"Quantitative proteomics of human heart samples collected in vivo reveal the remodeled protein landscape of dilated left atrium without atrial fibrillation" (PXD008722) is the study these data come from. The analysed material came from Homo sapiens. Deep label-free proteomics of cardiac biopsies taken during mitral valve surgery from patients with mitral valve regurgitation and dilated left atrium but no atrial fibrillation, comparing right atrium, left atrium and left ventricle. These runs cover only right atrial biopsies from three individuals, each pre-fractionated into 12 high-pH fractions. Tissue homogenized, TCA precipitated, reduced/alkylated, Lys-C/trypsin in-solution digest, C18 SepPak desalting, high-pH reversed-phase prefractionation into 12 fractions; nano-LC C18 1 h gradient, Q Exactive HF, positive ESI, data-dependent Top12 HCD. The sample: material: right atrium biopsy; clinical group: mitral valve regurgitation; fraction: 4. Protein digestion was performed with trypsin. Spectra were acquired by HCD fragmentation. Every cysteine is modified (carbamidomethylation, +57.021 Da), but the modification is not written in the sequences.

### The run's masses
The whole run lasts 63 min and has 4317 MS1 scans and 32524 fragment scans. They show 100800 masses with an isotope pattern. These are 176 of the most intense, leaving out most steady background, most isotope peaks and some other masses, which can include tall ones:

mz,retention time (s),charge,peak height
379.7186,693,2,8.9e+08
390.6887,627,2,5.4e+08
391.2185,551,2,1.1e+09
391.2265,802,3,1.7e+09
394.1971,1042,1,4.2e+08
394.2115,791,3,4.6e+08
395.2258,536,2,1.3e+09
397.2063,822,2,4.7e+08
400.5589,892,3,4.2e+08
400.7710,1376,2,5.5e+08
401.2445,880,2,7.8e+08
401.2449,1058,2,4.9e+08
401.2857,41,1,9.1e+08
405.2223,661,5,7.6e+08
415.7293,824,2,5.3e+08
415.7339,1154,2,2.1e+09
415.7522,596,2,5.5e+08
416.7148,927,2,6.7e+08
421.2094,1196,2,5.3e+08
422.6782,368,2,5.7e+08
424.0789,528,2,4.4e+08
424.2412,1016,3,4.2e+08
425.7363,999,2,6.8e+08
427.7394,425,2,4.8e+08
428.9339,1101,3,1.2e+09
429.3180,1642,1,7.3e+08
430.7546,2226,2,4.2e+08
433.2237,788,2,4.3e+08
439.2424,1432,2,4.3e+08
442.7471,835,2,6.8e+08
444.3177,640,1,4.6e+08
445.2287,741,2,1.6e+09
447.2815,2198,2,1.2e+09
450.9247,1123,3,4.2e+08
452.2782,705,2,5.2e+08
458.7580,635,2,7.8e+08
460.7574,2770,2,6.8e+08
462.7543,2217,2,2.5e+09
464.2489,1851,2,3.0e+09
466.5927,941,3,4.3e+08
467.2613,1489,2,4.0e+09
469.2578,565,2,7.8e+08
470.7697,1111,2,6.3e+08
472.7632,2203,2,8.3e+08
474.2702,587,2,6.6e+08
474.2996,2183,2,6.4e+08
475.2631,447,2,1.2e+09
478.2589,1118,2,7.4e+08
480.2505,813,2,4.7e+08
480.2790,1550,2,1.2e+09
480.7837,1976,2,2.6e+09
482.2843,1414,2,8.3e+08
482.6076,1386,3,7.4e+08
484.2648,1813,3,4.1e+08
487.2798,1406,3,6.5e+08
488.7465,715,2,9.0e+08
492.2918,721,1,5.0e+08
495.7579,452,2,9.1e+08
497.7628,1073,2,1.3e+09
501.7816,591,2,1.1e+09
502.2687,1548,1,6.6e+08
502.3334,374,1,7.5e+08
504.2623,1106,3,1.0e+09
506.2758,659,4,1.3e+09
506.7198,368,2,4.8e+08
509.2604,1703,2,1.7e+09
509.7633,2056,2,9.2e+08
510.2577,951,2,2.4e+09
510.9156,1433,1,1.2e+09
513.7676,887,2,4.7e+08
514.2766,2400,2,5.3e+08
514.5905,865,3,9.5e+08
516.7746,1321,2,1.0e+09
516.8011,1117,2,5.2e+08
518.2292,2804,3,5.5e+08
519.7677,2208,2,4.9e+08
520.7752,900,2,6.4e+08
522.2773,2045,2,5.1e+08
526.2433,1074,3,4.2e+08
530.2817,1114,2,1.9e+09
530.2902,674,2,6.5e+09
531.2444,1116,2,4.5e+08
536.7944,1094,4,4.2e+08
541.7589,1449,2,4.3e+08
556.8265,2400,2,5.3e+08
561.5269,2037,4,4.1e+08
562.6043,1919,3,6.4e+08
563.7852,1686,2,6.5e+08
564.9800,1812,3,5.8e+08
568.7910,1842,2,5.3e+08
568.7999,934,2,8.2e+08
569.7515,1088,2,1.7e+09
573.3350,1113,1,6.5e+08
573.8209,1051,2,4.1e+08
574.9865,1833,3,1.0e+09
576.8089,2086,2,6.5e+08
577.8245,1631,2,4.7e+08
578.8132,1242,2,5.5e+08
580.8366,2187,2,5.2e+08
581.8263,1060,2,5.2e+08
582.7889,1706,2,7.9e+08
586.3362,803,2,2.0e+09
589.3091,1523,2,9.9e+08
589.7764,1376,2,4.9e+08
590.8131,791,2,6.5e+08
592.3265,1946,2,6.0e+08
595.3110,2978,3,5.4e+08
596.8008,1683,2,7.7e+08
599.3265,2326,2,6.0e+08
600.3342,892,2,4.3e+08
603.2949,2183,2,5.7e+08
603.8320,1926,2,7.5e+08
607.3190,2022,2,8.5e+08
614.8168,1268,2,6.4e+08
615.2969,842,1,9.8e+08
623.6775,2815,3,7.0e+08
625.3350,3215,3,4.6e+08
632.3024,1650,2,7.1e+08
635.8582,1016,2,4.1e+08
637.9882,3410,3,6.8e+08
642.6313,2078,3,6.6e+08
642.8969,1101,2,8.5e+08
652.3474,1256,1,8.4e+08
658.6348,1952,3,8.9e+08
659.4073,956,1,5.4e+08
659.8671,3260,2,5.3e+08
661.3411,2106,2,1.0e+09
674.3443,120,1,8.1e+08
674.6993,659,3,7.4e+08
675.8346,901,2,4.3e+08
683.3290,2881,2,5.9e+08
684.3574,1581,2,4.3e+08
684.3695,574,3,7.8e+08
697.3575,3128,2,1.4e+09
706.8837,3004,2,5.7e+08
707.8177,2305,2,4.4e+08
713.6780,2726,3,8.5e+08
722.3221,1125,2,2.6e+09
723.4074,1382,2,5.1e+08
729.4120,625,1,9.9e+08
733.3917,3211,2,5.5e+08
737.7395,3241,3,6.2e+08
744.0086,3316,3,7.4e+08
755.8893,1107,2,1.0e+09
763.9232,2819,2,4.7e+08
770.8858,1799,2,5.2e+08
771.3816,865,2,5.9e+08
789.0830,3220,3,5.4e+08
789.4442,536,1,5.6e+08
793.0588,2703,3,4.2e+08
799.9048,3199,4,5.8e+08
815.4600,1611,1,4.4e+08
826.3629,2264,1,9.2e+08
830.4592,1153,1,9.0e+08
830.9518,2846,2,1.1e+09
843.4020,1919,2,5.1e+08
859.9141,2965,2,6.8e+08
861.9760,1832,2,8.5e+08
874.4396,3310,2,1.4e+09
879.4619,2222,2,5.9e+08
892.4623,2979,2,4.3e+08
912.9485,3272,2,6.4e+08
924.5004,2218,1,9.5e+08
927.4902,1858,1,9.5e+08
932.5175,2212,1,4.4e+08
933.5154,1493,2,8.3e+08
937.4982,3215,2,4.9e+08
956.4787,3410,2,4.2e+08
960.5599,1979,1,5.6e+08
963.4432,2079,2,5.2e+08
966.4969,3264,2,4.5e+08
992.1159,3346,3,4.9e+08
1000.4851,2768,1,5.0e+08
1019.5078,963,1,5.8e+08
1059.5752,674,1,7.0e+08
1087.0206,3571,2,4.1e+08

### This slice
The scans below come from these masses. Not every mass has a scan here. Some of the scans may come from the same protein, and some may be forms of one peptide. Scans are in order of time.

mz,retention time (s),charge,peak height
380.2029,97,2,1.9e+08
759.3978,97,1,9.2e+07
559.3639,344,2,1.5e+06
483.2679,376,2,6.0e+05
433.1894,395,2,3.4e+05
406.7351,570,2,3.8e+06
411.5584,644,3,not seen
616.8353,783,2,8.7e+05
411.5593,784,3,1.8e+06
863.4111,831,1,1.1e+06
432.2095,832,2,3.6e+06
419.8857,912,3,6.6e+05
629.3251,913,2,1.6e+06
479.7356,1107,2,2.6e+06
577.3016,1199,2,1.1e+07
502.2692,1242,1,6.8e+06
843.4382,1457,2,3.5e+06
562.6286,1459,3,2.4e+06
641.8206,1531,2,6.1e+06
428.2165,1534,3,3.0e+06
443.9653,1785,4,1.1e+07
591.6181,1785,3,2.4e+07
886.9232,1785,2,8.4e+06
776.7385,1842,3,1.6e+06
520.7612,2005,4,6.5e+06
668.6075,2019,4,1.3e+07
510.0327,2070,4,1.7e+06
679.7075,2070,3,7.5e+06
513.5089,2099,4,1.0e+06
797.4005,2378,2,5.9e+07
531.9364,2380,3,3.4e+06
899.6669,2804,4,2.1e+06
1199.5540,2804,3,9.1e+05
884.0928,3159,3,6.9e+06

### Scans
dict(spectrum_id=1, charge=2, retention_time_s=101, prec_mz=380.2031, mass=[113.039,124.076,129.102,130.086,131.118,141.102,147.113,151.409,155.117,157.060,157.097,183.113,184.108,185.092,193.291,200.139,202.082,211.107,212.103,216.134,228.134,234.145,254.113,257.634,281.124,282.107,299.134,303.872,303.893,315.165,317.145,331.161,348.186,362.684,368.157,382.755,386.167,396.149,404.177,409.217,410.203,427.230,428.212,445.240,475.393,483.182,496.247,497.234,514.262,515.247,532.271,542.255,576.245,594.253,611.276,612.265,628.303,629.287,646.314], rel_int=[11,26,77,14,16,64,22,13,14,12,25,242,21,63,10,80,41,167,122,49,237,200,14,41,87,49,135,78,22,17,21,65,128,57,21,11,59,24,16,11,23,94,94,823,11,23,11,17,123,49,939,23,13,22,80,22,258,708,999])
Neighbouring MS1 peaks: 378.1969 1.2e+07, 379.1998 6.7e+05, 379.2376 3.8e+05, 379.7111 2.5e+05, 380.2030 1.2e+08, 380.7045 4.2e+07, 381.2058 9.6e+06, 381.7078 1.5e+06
Peak annotations: y1 at 147.113; y2 at 234.145; y3 at 348.186; y4 at 445.240; y5 at 532.271; y6 at 646.314; b2 at 228.134; b3 at 315.165; y1-H2O at 129.102; y1-NH3 at 130.086; y2-H2O at 216.134; y3-NH3 at 331.161; y4-H2O at 427.230; y4-NH3 at 428.212; y5-H2O at 514.262; y5-NH3 at 515.247; y5-H2O++ at 257.634; y6-H2O at 628.303; y6-NH3 at 629.287; b2-NH3 at 211.107; a2 at 200.139; SP-CO internal at 157.097; PN-CO internal at 184.108; SP internal at 185.092; NS internal at 202.082; PN internal at 212.103; NSP-H2O internal at 281.124; NSP internal at 299.134; SPNS internal at 386.167
Best match: INSPNSK
ID confidence: 99%
From: Trifunctional enzyme subunit alpha, mitochondrial (HADHA, P40939)

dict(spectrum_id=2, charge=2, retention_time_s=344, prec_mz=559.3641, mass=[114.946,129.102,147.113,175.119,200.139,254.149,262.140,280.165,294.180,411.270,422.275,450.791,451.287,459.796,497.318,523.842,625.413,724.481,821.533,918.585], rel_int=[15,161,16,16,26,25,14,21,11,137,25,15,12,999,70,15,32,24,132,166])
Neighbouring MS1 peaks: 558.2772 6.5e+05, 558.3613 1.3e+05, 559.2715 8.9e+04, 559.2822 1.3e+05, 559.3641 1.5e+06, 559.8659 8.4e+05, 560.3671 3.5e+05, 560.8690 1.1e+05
Peak annotations: y1 at 175.119; y4 at 497.318; y5 at 625.413; y6 at 724.481; y7 at 821.533; y7++ at 411.270; y8 at 918.585; y8++ at 459.796; y9++ at 523.842; b2 at 200.139; y8-NH3++ at 451.287; b3-NH3 at 280.165; PPV internal at 294.180; KPPV internal at 422.275
Best match: AKPPVKPKPR
ID confidence: 99%
From: 182 kDa tankyrase-1-binding protein (TNKS1BP1, Q9C0C2)

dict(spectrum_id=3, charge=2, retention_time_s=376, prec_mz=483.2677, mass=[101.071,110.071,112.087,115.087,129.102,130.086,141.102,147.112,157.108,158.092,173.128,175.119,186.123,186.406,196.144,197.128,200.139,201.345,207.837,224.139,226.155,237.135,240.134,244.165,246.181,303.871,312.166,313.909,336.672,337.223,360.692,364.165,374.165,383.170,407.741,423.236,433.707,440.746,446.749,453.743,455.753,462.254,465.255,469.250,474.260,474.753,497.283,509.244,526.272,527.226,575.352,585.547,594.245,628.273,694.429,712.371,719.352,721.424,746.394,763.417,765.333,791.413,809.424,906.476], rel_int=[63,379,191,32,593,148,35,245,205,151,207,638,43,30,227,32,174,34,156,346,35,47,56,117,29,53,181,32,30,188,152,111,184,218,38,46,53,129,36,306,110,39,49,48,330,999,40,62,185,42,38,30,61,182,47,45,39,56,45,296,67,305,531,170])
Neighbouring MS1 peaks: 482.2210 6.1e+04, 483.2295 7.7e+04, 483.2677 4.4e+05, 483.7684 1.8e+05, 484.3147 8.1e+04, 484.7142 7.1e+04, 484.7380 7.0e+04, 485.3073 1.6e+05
Peak annotations: y1 at 175.119; y5 at 497.283; y7 at 712.371; y8 at 809.424; b4 at 469.250; b5 at 526.272; b6++ at 312.166; b7++ at 360.692; b8 at 791.413; y1-H2O at 157.108; y1-NH3 at 158.092; y4-NH3 at 423.236; b2-NH3 at 237.135; b5-NH3 at 509.244; a8 at 763.417; precursor-H2O++ at 474.260; precursor-NH3++ at 474.753; imm. Q at 101.071; imm. R-NH3 at 112.087
Best match: RPSQGPPAR
ID confidence: 95%
From: 182 kDa tankyrase-1-binding protein (TNKS1BP1, Q9C0C2)

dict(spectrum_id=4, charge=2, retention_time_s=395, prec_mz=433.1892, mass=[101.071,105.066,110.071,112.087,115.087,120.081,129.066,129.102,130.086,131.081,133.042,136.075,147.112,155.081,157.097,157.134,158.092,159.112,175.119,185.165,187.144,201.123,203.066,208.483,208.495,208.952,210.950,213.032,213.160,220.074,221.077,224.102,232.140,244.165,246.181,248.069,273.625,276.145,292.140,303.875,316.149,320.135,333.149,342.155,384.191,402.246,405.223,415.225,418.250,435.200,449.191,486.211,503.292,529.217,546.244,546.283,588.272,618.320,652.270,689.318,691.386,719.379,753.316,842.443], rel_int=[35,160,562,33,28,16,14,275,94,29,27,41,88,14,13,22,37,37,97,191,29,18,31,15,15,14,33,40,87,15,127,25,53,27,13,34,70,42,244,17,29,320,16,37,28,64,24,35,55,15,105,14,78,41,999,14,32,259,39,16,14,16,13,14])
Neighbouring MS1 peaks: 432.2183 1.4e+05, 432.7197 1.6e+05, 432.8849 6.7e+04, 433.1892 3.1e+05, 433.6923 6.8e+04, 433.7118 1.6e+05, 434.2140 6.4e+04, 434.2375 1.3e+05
Peak annotations: y1 at 175.119; y2 at 232.140; y4 at 449.191; y5 at 546.244; y5++ at 273.625; y6++ at 342.155; b3 at 320.135; y1-NH3 at 158.092; y5-NH3 at 529.217; a2 at 155.081; a3 at 292.140; imm. Q at 101.071; imm. H at 110.071; imm. R-NH3 at 112.087; imm. C(cam) at 133.042
Best match: [Gln->pyro-Glu]-QAHPGCGR
ID confidence: 95%
From: E3 ubiquitin-protein ligase MYCBP2 (MYCBP2, O75592)

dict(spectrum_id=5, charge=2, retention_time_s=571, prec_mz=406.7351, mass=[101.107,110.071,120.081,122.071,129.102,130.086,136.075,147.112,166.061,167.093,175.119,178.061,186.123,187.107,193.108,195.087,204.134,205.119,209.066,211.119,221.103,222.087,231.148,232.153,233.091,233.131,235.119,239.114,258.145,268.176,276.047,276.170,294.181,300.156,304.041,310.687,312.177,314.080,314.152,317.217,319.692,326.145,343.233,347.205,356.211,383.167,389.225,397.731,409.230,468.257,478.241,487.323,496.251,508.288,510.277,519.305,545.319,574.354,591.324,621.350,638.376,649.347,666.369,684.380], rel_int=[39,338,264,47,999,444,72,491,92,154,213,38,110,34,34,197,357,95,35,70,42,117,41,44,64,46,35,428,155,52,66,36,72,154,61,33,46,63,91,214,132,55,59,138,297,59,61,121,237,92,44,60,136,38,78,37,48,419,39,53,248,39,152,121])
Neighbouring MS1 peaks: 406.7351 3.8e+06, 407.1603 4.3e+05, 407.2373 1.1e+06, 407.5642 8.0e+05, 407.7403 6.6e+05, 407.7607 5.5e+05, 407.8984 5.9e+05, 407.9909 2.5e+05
Peak annotations: y1 at 147.112; y2 at 204.134; y3 at 317.217; y5 at 487.323; y6 at 574.354; y7++ at 356.211; b2 at 239.114; b3 at 326.145; b4 at 383.167; b5 at 496.251; y1-H2O at 129.102; y1-NH3 at 130.086; y2-H2O at 186.123; y2-NH3 at 187.107; y7-H2O++ at 347.205; b2-H2O at 221.103; b5-H2O at 478.241; b6-H2O at 591.324; a2 at 211.119; a5 at 468.257; precursor-H2O++ at 397.731; SGI internal at 258.145; imm. K at 101.107; imm. H at 110.071
Best match: THSGILGK
ID confidence: 99%
From: E3 ubiquitin-protein ligase MYCBP2 (MYCBP2, O75592)

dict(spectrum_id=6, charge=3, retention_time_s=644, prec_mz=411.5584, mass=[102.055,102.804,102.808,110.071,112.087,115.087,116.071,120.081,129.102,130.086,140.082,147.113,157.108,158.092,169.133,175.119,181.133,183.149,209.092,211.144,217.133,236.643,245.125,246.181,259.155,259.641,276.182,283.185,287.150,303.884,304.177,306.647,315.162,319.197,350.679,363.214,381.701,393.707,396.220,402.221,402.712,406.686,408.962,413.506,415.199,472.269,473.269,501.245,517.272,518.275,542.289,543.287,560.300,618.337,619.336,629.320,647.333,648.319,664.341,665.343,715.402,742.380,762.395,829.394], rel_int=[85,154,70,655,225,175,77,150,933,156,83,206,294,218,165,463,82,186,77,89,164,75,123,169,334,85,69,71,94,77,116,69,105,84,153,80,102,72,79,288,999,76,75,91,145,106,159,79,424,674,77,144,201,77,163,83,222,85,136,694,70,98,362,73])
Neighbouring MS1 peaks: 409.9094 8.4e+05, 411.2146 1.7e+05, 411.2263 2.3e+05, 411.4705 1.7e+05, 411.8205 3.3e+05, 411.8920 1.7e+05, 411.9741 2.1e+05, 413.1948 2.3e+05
Peak annotations: none
Best match: unassigned

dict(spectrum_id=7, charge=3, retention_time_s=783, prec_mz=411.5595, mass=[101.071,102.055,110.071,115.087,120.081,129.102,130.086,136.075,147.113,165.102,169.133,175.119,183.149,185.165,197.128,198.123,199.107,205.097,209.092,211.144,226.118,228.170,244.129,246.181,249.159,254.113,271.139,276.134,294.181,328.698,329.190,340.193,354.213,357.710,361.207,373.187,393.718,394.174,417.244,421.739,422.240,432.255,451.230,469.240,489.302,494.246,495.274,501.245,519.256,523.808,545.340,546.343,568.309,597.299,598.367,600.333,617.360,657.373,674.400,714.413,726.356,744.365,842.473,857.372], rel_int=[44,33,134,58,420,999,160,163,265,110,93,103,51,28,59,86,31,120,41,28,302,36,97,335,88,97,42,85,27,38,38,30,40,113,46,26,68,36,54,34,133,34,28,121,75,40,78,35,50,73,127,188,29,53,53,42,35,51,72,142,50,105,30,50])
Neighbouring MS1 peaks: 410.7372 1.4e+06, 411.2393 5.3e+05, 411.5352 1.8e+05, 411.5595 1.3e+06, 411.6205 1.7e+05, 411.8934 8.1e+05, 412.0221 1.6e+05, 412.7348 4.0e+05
Peak annotations: y1 at 147.113; y2 at 246.181; y3 at 361.207; y4 at 489.302; y5 at 617.360; y6 at 714.413; y6++ at 357.710; y8 at 842.473; y8++ at 421.739; y9++ at 495.274; b2 at 244.129; b5 at 519.256; b7 at 744.365; b9++ at 494.246; y1-H2O at 129.102; y1-NH3 at 130.086; y2-H2O at 228.170; y5-NH3 at 600.333; b2-H2O at 226.118; b3-H2O at 373.187; b5-H2O at 501.245; b7-H2O at 726.356; FGA internal at 276.134; PQK internal at 354.213; PQKD internal at 469.240; PQKDV internal at 568.309; imm. Q at 101.071; imm. F at 120.081
Best match: N[Deamidated]KFGAPQKDVK
ID confidence: 99%
From: Trifunctional enzyme subunit alpha, mitochondrial (HADHA, P40939)

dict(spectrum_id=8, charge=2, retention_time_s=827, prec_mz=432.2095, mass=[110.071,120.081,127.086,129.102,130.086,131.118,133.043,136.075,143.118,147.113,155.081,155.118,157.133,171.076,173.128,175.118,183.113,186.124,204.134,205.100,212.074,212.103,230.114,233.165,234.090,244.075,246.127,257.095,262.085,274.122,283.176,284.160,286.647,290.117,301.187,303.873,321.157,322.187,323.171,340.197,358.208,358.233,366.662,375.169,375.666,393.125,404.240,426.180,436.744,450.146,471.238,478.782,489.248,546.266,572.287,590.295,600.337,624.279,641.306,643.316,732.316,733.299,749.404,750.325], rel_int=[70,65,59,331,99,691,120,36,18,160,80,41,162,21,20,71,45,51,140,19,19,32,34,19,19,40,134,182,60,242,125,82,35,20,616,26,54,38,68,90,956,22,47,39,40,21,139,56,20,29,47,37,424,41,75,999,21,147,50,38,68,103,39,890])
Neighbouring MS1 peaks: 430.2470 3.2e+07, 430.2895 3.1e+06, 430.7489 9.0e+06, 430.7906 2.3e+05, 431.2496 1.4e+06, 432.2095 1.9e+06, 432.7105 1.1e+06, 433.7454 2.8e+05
Peak annotations: y1 at 147.113; y2 at 204.134; y3 at 301.187; y4 at 358.208; y5 at 489.248; y6 at 590.295; y7 at 750.325; y7++ at 375.666; b2 at 274.122; b3 at 375.169; y1-H2O at 129.102; y1-NH3 at 130.086; y2-H2O at 186.124; y3-H2O at 283.176; y3-NH3 at 284.160; y4-H2O at 340.197; y6-H2O at 572.287; y6-H2O++ at 286.647; y7-H2O at 732.316; y7-NH3 at 733.299; y7-H2O++ at 366.662; a2 at 246.127; GP-CO internal at 127.086; GP internal at 155.081; GPG internal at 212.103; CT-CO internal at 234.090; CT-H2O internal at 244.075; CT internal at 262.085; TMG internal at 290.117; CTM internal at 393.125; CTMG internal at 450.146; imm. C(cam) at 133.043
Best match: LCTMGPGK
ID confidence: 99%
From: cGMP-dependent protein kinase 1 (PRKG1, Q13976)

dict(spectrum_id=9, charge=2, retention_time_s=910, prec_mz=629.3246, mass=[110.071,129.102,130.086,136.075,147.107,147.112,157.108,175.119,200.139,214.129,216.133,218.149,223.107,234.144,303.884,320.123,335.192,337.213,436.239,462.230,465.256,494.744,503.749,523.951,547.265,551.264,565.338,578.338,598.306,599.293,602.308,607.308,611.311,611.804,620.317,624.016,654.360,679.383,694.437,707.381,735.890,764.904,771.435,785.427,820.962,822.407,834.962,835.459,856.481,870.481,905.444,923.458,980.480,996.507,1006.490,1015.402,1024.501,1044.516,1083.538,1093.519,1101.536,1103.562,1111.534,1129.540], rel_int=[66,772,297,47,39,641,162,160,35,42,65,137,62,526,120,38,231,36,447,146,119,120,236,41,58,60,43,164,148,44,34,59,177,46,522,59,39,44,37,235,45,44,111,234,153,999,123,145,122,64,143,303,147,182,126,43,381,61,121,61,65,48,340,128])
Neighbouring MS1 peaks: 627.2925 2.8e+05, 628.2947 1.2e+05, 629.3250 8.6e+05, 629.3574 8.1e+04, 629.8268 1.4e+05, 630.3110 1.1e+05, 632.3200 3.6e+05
Peak annotations: y1 at 147.112; y2 at 234.144; y3 at 335.192; y4 at 436.239; y5 at 551.264; y10 at 1044.516; y11 at 1101.536; b2 at 214.129; b5 at 465.256; b6 at 578.338; b7 at 707.381; b8 at 822.407; b9 at 923.458; b9++ at 462.230; b10 at 1024.501; b11 at 1111.534; y1-H2O at 129.102; y1-NH3 at 130.086; y2-H2O at 216.133; y11-H2O at 1083.538; b9-H2O at 905.444; b10-H2O at 1006.490; b10-H2O++ at 503.749; b11-H2O at 1093.519; b11-H2O++ at 547.265; a7 at 679.383; a10 at 996.507; precursor-H2O++ at 620.317
Best match: RGPPGLEDTTSK
ID confidence: 99%
From: Ubiquitin carboxyl-terminal hydrolase 19 (USP19, O94966)

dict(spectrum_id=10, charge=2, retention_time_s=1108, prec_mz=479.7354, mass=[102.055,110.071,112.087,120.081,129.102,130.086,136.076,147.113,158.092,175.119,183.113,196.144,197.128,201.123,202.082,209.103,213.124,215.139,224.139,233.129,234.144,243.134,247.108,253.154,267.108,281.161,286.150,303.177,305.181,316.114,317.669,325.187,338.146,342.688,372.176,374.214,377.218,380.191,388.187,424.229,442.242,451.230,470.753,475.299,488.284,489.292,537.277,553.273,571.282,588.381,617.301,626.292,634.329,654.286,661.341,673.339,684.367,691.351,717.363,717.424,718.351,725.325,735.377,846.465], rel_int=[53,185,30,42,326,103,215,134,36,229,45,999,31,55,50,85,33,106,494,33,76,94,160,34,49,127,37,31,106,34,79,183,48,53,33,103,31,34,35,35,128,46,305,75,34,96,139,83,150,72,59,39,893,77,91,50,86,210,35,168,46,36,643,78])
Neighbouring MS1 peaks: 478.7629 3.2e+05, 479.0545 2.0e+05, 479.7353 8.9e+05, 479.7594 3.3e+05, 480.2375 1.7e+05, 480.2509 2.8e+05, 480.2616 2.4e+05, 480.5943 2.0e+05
Peak annotations: y1 at 147.113; y2 at 234.144; y3 at 305.181; y4 at 442.242; y5 at 571.282; y6 at 684.367; y6++ at 342.688; b3 at 388.187; b5 at 654.286; b6 at 725.325; y1-H2O at 129.102; y1-NH3 at 130.086; y4-H2O at 424.229; y5-H2O at 553.273; a2 at 247.108; a5 at 626.292; EHA internal at 338.146; LEH internal at 380.191; LEHA internal at 451.230; imm. E at 102.055; imm. H at 110.071; imm. Y at 136.076
Best match: [Gln->pyro-Glu]-QYLEHASK
ID confidence: 99%
From: Trafficking protein particle complex subunit 6B (TRAPPC6B, Q86SZ2)

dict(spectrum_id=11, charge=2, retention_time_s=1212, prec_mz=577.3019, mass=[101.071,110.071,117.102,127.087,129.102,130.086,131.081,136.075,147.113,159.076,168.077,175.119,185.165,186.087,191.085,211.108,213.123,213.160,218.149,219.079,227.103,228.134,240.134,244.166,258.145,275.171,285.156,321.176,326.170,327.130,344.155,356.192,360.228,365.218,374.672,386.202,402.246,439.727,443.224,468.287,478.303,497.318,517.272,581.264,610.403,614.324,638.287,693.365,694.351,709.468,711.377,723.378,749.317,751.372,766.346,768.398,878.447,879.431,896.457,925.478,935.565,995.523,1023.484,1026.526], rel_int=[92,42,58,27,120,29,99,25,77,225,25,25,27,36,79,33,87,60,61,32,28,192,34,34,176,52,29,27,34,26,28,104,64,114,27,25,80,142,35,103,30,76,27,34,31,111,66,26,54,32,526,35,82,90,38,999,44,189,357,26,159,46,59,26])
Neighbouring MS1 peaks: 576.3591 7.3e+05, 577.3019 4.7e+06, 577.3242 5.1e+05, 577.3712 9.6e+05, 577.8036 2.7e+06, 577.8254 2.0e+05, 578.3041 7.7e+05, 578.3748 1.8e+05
Peak annotations: y1 at 147.113; y2 at 275.171; y7 at 896.457; b2 at 258.145; b5 at 638.287; b6 at 751.372; b7 at 879.431; y1-H2O at 129.102; y1-NH3 at 130.086; y3-NH3 at 386.202; y7-H2O at 878.447; y7-H2O++ at 439.727; b2-H2O at 240.134; a6 at 723.378; imm. Q at 101.071; imm. H at 110.071
Best match: KEHNELQQK
ID confidence: 70%
From: Disheveled-associated activator of morphogenesis 1 (DAAM1, Q9Y4D1), if the peptide is right

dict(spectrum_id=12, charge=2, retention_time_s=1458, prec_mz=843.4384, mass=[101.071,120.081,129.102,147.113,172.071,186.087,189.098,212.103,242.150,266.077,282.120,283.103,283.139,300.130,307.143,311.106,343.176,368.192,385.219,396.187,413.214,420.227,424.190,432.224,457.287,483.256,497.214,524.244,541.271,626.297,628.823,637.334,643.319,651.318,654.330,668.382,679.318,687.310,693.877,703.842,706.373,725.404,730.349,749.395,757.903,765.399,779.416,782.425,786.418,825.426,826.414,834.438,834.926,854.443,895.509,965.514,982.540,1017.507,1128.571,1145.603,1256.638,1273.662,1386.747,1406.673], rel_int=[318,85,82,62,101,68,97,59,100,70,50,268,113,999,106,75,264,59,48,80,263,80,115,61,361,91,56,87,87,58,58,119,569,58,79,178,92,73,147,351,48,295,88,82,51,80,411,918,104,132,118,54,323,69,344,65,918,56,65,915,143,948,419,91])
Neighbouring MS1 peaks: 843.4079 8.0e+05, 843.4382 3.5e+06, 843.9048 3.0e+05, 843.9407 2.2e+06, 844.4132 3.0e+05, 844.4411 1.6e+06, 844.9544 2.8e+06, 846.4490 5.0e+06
Peak annotations: y1 at 147.113; y4 at 457.287; y6 at 668.382; y7 at 725.404; y8 at 782.425; y9 at 895.509; y10 at 982.540; y11 at 1145.603; y12 at 1273.662; y12++ at 637.334; y13 at 1386.747; y13++ at 693.877; y14++ at 757.903; y15++ at 786.418; b2 at 172.071; b3 at 300.130; b4 at 413.214; b5 at 541.271; y1-H2O at 129.102; y8-NH3 at 765.399; y10-NH3 at 965.514; y10-NH3++ at 483.256; y11-NH3 at 1128.571; y12-NH3 at 1256.638; y12-NH3++ at 628.823; y14-NH3++ at 749.395; b3-H2O at 282.120; b3-NH3 at 283.103; b4-NH3 at 396.187; b5-NH3 at 524.244; b6-NH3 at 687.310; a4 at 385.219; precursor-H2O++ at 834.438; precursor-NH3++ at 834.926; GQ internal at 186.087; PN internal at 212.103; QI internal at 242.150; imm. Q at 101.071
Best match: NGQIQYSIGGPNPGRK
ID confidence: 99%
From: NHL repeat-containing protein 2 (NHLRC2, Q8NBF2)

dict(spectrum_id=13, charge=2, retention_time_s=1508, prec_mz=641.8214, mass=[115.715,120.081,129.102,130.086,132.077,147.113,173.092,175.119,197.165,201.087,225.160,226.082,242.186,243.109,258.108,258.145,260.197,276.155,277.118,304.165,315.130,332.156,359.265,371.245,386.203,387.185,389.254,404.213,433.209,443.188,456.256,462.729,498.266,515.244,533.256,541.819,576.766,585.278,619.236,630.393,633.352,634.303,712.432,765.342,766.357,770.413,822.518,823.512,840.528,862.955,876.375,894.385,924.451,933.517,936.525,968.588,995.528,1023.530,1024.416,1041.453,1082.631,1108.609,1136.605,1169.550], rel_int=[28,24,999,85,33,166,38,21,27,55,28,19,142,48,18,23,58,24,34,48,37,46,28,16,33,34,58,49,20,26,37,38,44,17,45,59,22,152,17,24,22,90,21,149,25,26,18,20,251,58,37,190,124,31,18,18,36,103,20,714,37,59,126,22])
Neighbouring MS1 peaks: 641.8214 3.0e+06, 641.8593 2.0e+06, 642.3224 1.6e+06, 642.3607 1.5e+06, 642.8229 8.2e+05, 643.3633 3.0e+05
Peak annotations: y1 at 147.113; y2 at 276.155; y3 at 404.213; y4 at 533.256; y5 at 634.303; y6 at 765.342; y7 at 894.385; y8 at 1041.453; y9 at 1169.550; y9++ at 585.278; b2 at 242.186; b3 at 389.254; y1-H2O at 129.102; y1-NH3 at 130.086; y2-H2O at 258.145; y3-H2O at 386.203; y3-NH3 at 387.185; y4-H2O at 515.244; y7-H2O at 876.375; y9-NH3++ at 576.766; b2-NH3 at 225.160; b3-H2O at 371.245; EQ internal at 258.108; FE internal at 277.118; imm. F at 120.081
Best match: LKFEMTEQEK
ID confidence: 99%
From: Sarcolemmal membrane-associated protein (SLMAP, Q14BN4)
Probably mixed in: AENQPIRDVLK, charge 2, m/z 641.86; its peaks: b2 at 201.087; y2 at 260.197; b3 at 315.130; y3 at 359.265; b4 at 443.188; y5 at 630.393; y7 at 840.528; b8 at 924.451; y8 at 968.588; y9 at 1082.631; b10 at 1136.605

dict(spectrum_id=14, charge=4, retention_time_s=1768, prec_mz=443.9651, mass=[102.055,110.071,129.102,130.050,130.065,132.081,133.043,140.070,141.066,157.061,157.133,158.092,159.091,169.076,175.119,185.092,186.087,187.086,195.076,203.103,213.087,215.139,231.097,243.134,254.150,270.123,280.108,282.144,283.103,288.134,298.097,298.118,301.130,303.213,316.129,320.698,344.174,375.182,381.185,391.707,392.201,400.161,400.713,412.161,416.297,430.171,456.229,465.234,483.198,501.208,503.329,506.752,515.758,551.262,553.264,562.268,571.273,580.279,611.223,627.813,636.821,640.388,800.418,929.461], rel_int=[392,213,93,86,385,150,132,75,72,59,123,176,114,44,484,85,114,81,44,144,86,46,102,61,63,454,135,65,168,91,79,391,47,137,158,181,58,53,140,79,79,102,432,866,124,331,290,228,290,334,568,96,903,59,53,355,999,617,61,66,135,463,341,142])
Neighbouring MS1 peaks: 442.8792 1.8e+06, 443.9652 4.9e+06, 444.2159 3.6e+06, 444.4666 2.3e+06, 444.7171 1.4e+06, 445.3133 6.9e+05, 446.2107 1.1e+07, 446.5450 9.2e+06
Peak annotations: y1 at 175.119; y2 at 303.213; y3 at 416.297; y4 at 503.329; y5 at 640.388; y5++ at 320.698; y6 at 800.418; y6++ at 400.713; y7 at 929.461; y7++ at 465.234; y8++ at 515.758; y8+++ at 344.174; y9++ at 580.279; y10++ at 636.821; b2 at 316.129; b3 at 430.171; b4 at 501.208; y1-NH3 at 158.092; y6-H2O++ at 391.707; y6-NH3++ at 392.201; y7-H2O++ at 456.229; y8-H2O++ at 506.752; y9-H2O++ at 571.273; y10-H2O++ at 627.813; b2-H2O at 298.118; b3-H2O at 412.161; b4-H2O at 483.198; a1 at 102.055; a2 at 288.134; NA internal at 186.087; ET-CO internal at 203.103; ET-H2O internal at 213.087; LE-CO internal at 215.139; ET internal at 231.097; LE internal at 243.134; CH internal at 298.097; WN internal at 301.130; imm. H at 110.071; imm. C(cam) at 133.043; imm. W at 159.091
Best match: EWNALETECHSLKR
ID confidence: 99%
From: Sarcolemmal membrane-associated protein (SLMAP, Q14BN4)

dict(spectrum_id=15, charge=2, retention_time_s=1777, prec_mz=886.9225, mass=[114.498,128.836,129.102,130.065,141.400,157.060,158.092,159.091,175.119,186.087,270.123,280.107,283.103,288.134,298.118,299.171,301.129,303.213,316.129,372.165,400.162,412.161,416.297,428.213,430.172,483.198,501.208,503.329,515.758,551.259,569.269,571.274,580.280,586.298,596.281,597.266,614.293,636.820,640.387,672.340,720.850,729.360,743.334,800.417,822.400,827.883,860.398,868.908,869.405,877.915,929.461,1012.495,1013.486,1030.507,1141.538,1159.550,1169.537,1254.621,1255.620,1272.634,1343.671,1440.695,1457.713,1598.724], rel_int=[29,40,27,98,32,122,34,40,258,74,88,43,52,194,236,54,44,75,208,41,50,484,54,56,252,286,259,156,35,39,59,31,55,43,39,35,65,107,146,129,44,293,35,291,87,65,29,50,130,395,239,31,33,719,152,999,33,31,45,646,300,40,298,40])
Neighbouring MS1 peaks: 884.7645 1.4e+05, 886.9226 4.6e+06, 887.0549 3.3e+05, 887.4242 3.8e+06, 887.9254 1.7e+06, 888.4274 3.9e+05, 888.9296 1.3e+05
Same neutral mass as scan 14, in a different charge state and at about the same time. The peaks in common include that scan's y3, y4, y5, y6, y7, y8++, y9++ and y10++.
Peak annotations: y1 at 175.119; y2 at 303.213; y3 at 416.297; y4 at 503.329; y5 at 640.387; y6 at 800.417; y7 at 929.461; y8 at 1030.507; y8++ at 515.758; y9 at 1159.550; y9++ at 580.280; y10 at 1272.634; y10++ at 636.820; y11 at 1343.671; y11++ at 672.340; y12 at 1457.713; y12++ at 729.360; y13++ at 822.400; b2 at 316.129; b3 at 430.172; b4 at 501.208; b5 at 614.293; b6 at 743.334; b13 at 1598.724; y1-NH3 at 158.092; y8-H2O at 1012.495; y8-NH3 at 1013.486; y9-H2O at 1141.538; y9-H2O++ at 571.274; y10-H2O at 1254.621; y12-NH3 at 1440.695; y12-NH3++ at 720.850; b2-H2O at 298.118; b3-H2O at 412.161; b4-H2O at 483.198; b5-H2O at 596.281; b5-NH3 at 597.266; a2 at 288.134; a5 at 586.298; precursor-H2O++ at 877.915; NA internal at 186.087; NAL internal at 299.171; WN internal at 301.129; WNA internal at 372.165; NALE internal at 428.213; imm. W at 159.091; y10-H2O 13C at 1255.620
Best match: EWNALETECHSLKR
ID confidence: 99%
From: Sarcolemmal membrane-associated protein (SLMAP, Q14BN4)

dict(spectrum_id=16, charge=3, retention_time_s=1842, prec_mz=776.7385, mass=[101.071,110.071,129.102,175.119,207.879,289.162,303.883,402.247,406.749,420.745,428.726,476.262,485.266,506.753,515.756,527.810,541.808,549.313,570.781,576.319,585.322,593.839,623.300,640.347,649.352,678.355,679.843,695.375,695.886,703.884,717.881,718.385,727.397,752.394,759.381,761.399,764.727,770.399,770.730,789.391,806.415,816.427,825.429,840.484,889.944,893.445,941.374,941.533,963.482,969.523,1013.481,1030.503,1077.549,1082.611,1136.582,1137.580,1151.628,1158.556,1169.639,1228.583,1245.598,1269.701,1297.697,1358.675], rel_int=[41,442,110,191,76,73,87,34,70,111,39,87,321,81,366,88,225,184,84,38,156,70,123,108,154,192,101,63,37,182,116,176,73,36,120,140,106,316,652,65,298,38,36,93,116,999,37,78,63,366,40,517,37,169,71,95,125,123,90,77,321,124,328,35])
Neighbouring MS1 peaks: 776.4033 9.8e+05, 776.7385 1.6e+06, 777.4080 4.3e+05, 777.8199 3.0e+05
Peak annotations: y1 at 175.119; y2 at 289.162; y3 at 402.247; y4 at 549.313; y5 at 678.355; y6 at 806.415; y7 at 893.445; y8 at 1030.503; y8++ at 515.756; y9 at 1158.556; y10 at 1245.598; y10++ at 623.300; y11 at 1358.675; y11++ at 679.843; b6 at 727.397; b7 at 840.484; b7++ at 420.745; b8 at 969.523; b8++ at 485.266; b9 at 1082.611; b9++ at 541.808; b10 at 1169.639; b10++ at 585.322; b11 at 1297.697; b11++ at 649.352; b12++ at 717.881; b13++ at 761.399; b14++ at 825.429; b15++ at 889.944; b16++ at 963.482; y6-NH3 at 789.391; y8-NH3 at 1013.481; y8-H2O++ at 506.753; y9-H2O++ at 570.781; b8-H2O++ at 476.262; b10-H2O at 1151.628; b10-H2O++ at 576.319; b11-H2O++ at 640.347; b13-H2O++ at 752.394; b14-H2O++ at 816.427; a8 at 941.533; a11 at 1269.701; precursor-H2O+++ at 770.399; precursor-NH3+++ at 770.730; imm. Q at 101.071; imm. H at 110.071; b12++ 13C at 718.385
Best match: RKHTGFLEISQHSQEFINR picked at isotope +1
ID confidence: 99%
From: tRNA methyltransferase 10 homolog C (TRMT10C, Q7L0Y3)

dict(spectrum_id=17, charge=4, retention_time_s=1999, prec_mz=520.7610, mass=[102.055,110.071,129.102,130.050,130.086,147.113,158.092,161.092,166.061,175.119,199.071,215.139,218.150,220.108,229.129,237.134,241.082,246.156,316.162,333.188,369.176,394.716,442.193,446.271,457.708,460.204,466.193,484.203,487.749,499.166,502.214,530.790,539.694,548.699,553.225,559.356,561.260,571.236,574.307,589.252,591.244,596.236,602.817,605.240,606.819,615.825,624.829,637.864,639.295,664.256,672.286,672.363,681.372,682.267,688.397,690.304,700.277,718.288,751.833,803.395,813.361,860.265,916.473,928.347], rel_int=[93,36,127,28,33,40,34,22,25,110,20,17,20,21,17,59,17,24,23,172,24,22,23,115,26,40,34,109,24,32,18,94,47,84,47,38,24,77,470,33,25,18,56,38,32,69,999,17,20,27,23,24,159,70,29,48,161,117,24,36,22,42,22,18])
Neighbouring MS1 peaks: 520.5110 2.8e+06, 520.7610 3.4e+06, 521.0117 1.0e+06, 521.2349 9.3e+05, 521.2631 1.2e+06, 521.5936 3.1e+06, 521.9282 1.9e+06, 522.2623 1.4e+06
Peak annotations: y1 at 175.119; y2 at 246.156; y3 at 333.188; y4 at 446.271; y5 at 559.356; y6 at 688.397; y9++ at 530.790; y10++ at 574.307; y11++ at 624.829; y12++ at 681.372; b4 at 502.214; b6 at 718.288; y1-NH3 at 158.092; y2-NH3 at 229.129; y3-NH3 at 316.162; y11-H2O++ at 615.825; y12-H2O++ at 672.363; b2-H2O at 241.082; b3-H2O at 369.176; b4-H2O at 484.203; b5-H2O at 571.236; b6-H2O at 700.277; b7-H2O at 813.361; b8-H2O++ at 457.708; b13-H2O++ at 751.833; a1 at 102.055; IT internal at 215.139; EKDS internal at 460.204
Best match: EEKDSEITSTRDELLSAR picked at isotope +1
ID confidence: 99%
From: Sarcolemmal membrane-associated protein (SLMAP, Q14BN4)

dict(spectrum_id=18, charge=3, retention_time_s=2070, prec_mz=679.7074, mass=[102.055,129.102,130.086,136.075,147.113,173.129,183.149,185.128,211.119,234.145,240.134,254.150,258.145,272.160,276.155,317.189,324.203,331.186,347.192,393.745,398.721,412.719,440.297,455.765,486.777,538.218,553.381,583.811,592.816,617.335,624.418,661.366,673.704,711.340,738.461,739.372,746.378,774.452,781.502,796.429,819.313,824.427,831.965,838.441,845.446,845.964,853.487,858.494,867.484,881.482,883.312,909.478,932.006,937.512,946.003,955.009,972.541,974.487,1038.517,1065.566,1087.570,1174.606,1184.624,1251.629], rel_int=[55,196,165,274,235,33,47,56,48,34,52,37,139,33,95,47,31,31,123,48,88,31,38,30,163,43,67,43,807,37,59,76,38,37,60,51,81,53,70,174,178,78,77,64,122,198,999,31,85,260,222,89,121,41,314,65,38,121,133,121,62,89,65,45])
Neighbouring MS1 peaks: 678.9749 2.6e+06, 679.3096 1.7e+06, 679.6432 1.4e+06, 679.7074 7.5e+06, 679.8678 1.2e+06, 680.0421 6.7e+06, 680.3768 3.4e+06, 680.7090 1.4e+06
Peak annotations: y1 at 147.113; y2 at 276.155; y3 at 347.192; y7++ at 393.745; y9 at 972.541; y9++ at 486.777; y10 at 1087.570; y11 at 1184.624; y11++ at 592.816; b4 at 440.297; b5 at 553.381; b6 at 624.418; b7 at 738.461; b8 at 853.487; b10 at 1065.566; b12 at 1251.629; b15++ at 796.429; b16++ at 845.964; b17++ at 881.482; b18++ at 946.003; y1-H2O at 129.102; y1-NH3 at 130.086; y2-H2O at 258.145; y11-H2O++ at 583.811; b2-NH3 at 211.119; b3-NH3 at 324.203; precursor-H2O+++ at 673.704; LA internal at 185.128; imm. E at 102.055
Best match: ARIVLANDPDADRLAVAEK
ID confidence: 99%
From: Phosphopentomutase (PGM2, Q96G03)

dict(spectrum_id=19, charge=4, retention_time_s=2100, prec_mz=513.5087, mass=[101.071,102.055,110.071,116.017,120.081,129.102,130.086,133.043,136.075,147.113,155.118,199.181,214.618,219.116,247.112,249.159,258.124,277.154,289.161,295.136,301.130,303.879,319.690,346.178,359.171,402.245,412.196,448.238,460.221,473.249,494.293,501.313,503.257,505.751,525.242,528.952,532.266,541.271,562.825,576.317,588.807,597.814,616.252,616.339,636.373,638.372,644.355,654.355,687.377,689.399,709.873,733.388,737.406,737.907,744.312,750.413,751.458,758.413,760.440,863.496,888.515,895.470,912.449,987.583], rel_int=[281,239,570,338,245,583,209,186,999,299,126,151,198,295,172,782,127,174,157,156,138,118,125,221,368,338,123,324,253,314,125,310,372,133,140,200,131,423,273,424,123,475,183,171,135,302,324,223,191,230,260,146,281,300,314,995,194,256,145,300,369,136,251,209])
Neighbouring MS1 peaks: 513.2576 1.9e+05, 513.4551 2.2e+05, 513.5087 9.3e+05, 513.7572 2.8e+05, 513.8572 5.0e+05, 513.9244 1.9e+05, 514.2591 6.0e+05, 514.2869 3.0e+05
Peak annotations: y1 at 147.113; y6 at 687.377; y7 at 758.413; y8 at 895.470; y8++ at 448.238; y9++ at 505.751; y10++ at 541.271; y11++ at 597.814; y12++ at 654.355; b3 at 359.171; b5 at 616.252; b6 at 744.312; y1-H2O at 129.102; y1-NH3 at 130.086; y10-H2O++ at 532.266; y11-H2O++ at 588.807; y13-NH3++ at 709.873; b2-H2O at 258.124; a1 at 101.071; imm. H at 110.071; imm. F at 120.081; imm. C(cam) at 133.043
Best match: QFT[Dehydrated]PCQLLADHANSPNKK
ID confidence: 85%
From: Trifunctional enzyme subunit alpha, mitochondrial (HADHA, P40939)

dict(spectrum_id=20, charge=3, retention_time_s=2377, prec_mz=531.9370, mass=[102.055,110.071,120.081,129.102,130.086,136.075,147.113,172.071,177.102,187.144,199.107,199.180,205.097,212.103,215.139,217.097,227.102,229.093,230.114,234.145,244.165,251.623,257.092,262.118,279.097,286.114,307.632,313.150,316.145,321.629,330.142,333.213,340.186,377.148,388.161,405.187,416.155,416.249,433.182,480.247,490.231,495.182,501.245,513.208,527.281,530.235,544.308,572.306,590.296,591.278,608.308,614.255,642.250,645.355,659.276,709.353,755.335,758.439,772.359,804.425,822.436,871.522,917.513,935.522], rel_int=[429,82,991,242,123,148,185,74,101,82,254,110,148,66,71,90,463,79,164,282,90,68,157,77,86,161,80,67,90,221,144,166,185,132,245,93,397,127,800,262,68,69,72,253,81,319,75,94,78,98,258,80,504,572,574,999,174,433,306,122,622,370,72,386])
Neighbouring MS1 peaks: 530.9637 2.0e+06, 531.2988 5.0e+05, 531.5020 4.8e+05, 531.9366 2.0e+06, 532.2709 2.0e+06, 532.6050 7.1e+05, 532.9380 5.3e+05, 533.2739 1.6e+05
Peak annotations: y1 at 147.113; y2 at 234.145; y3 at 333.213; y4 at 480.247; y5 at 608.308; y6 at 709.353; y7 at 822.436; y8 at 935.522; b2 at 205.097; b3 at 262.118; b5 at 433.182; b6 at 530.235; b7 at 659.276; b8 at 772.359; y1-H2O at 129.102; y1-NH3 at 130.086; y4-CH4SO at 416.249; y5-CH4SO at 544.308; y5-H2O at 590.296; y5-NH3 at 591.278; y6-CH4SO at 645.355; y7-CH4SO at 758.439; y7-H2O at 804.425; y8-CH4SO at 871.522; y8-H2O at 917.513; y10-H2O++ at 572.306; b5-NH3 at 416.155; b6-NH3 at 513.208; b7-NH3 at 642.250; b8-NH3 at 755.335; a2 at 177.102; a5 at 405.187; GN internal at 172.071; LT-CO internal at 187.144; PE-CO internal at 199.107; NP internal at 212.103; LT internal at 215.139; PE internal at 227.102; GGN internal at 229.093; TQ internal at 230.114; GGGN internal at 286.114; PEL internal at 340.186; TQM[Oxidation] internal at 377.148; LTQM[Oxidation] internal at 490.231; imm. E at 102.055; imm. F at 120.081
Best match: FGGGNPELLTQM[Oxidation]VSK
ID confidence: 99%
From: Trifunctional enzyme subunit alpha, mitochondrial (HADHA, P40939)

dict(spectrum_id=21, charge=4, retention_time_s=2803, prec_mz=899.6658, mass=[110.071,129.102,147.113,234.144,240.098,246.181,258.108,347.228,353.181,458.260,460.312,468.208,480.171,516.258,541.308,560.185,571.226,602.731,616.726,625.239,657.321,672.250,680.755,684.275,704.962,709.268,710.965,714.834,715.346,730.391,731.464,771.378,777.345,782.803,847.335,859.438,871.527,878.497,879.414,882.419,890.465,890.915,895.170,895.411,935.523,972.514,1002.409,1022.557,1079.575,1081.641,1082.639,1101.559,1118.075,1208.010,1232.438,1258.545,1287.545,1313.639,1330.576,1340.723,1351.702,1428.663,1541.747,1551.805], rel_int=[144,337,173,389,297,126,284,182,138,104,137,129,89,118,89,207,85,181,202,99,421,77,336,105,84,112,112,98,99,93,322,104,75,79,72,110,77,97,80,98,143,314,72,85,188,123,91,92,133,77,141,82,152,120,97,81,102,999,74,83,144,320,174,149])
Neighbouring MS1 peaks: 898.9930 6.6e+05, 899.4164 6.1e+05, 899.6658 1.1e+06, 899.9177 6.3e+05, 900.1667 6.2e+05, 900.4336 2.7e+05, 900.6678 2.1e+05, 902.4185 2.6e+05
Peak annotations: y1 at 147.113; y2 at 234.144; y3 at 347.228; y4 at 460.312; y7 at 731.464; y8 at 878.497; y9 at 935.523; y10 at 1022.557; y11 at 1079.575; y15 at 1351.702; y17 at 1551.805; y23++ at 1118.075; b5 at 684.275; b7++ at 480.171; b8++ at 560.185; b9 at 1232.438; b9++ at 616.726; b10++ at 680.755; b11++ at 709.268; b12++ at 782.803; b17+++ at 710.965; b21++ at 1208.010; b22++ at 1258.545; b24++ at 1330.576; y1-H2O at 129.102; y9-CH4SO at 871.527; b10-NH3++ at 672.250; precursor-NH3++++ at 895.170; imm. H at 110.071
Best match: KECEHCDCLQGFQLTHSLGGGTGSGM[Oxidation]GTLLISK picked at isotope +1
ID confidence: 99%
From: Tubulin beta-6 chain (TUBB6, Q9BUF5)

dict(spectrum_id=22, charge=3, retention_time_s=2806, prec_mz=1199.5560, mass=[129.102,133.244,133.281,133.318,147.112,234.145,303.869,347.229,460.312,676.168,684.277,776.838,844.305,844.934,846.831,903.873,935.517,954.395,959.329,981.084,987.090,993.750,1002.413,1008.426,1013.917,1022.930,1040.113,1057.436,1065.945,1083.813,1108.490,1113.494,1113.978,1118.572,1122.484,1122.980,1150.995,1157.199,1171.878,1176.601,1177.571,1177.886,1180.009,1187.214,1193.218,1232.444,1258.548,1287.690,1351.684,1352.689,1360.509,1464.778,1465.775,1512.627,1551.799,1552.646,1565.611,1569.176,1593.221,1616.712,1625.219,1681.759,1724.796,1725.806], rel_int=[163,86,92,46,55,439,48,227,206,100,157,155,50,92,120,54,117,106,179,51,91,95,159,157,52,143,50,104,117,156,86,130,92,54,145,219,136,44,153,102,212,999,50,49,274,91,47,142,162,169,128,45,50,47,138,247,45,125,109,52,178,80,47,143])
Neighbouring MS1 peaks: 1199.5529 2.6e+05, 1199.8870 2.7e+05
Peak annotations: y1 at 147.112; y2 at 234.145; y3 at 347.229; y4 at 460.312; y9 at 935.517; y15 at 1351.684; y16 at 1464.778; y17 at 1551.799; y18++ at 844.934; b5 at 684.277; b6 at 844.305; b7 at 959.329; b9 at 1232.444; b10 at 1360.509; b13++ at 846.831; b17++ at 1065.945; b18++ at 1122.484; b19++ at 1150.995; b22++ at 1258.548; y1-H2O at 129.102; y15-CH4SO at 1287.690; b16-NH3++ at 1013.917; b17-NH3++ at 1057.436; b18-NH3++ at 1113.978; precursor-NH3+++ at 1193.218; b18++ 13C at 1122.980; y15 13C at 1352.689; y16 13C at 1465.775
Best match: KECEHCDCLQGFQLTHSLGGGTGSGM[Oxidation]GTLLISK picked at isotope +2
ID confidence: 99%
From: Tubulin beta-6 chain (TUBB6, Q9BUF5)

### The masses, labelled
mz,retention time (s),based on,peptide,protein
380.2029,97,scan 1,INSPNSK,HADHA
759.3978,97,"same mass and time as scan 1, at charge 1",INSPNSK,HADHA
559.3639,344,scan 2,AKPPVKPKPR,TNKS1BP1
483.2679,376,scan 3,RPSQGPPAR,TNKS1BP1
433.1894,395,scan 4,[Gln->pyro-Glu]-QAHPGCGR,MYCBP2
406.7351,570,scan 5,THSGILGK,MYCBP2
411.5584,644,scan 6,unlabelled,-
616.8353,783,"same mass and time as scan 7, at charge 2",N[Deamidated]KFGAPQKDVK,HADHA
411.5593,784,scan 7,N[Deamidated]KFGAPQKDVK,HADHA
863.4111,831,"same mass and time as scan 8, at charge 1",LCTMGPGK,PRKG1
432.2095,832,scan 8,LCTMGPGK,PRKG1
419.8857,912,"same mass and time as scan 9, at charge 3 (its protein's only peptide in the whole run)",RGPPGLEDTTSK,USP19 (rests on one peptide)
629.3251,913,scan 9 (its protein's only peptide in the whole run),RGPPGLEDTTSK,USP19 (rests on one peptide)
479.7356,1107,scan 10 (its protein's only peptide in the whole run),[Gln->pyro-Glu]-QYLEHASK,TRAPPC6B (rests on one peptide)
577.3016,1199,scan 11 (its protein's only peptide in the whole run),KEHNELQQK (uncertain),"DAAM1, if the peptide is right (rests on one peptide)"
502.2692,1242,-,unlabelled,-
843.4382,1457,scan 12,NGQIQYSIGGPNPGRK,NHLRC2
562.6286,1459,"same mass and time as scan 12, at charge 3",NGQIQYSIGGPNPGRK,NHLRC2
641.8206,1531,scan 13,LKFEMTEQEK,SLMAP
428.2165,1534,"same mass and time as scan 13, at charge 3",LKFEMTEQEK,SLMAP
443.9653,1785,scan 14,EWNALETECHSLKR,SLMAP
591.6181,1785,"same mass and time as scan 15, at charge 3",EWNALETECHSLKR,SLMAP
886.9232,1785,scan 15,EWNALETECHSLKR,SLMAP
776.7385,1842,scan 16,RKHTGFLEISQHSQEFINR picked at isotope +1,TRMT10C
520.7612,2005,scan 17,EEKDSEITSTRDELLSAR picked at isotope +1,SLMAP
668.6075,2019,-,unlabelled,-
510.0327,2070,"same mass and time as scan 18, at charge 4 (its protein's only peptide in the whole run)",ARIVLANDPDADRLAVAEK,PGM2 (rests on one peptide)
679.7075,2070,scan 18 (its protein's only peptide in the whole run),ARIVLANDPDADRLAVAEK,PGM2 (rests on one peptide)
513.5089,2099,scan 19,QFT[Dehydrated]PCQLLADHANSPNKK,HADHA
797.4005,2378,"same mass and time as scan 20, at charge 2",FGGGNPELLTQM[Oxidation]VSK,HADHA
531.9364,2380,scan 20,FGGGNPELLTQM[Oxidation]VSK,HADHA
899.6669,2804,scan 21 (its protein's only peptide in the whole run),KECEHCDCLQGFQLTHSLGGGTGSGM[Oxidation]GTLLISK picked at isotope +1,TUBB6 (rests on one peptide)
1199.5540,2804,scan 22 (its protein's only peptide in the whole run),KECEHCDCLQGFQLTHSLGGGTGSGM[Oxidation]GTLLISK picked at isotope +2,TUBB6 (rests on one peptide)
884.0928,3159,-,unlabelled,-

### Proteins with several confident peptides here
- Scans 1, 7, 19 and 20: 4 peptides of Trifunctional enzyme subunit alpha, mitochondrial (HADHA, P40939). These scans cover residues 54-60, 352-362, 611-625 and 743-760 of its 763 residues.
- Scans 2 and 3: 2 peptides of 182 kDa tankyrase-1-binding protein (TNKS1BP1, Q9C0C2). These scans cover residues 36-45 and 1543-1551 of its 1729 residues.
- Scans 4 and 5: 2 peptides of E3 ubiquitin-protein ligase MYCBP2 (MYCBP2, O75592). These scans cover residues 2203-2210 and 3258-3265 of its 4678 residues.
- Scans 13, 14, 15 and 17: 3 peptides of Sarcolemmal membrane-associated protein (SLMAP, Q14BN4). These scans cover residues 564-581, 665-678 and 766-775 of its 828 residues.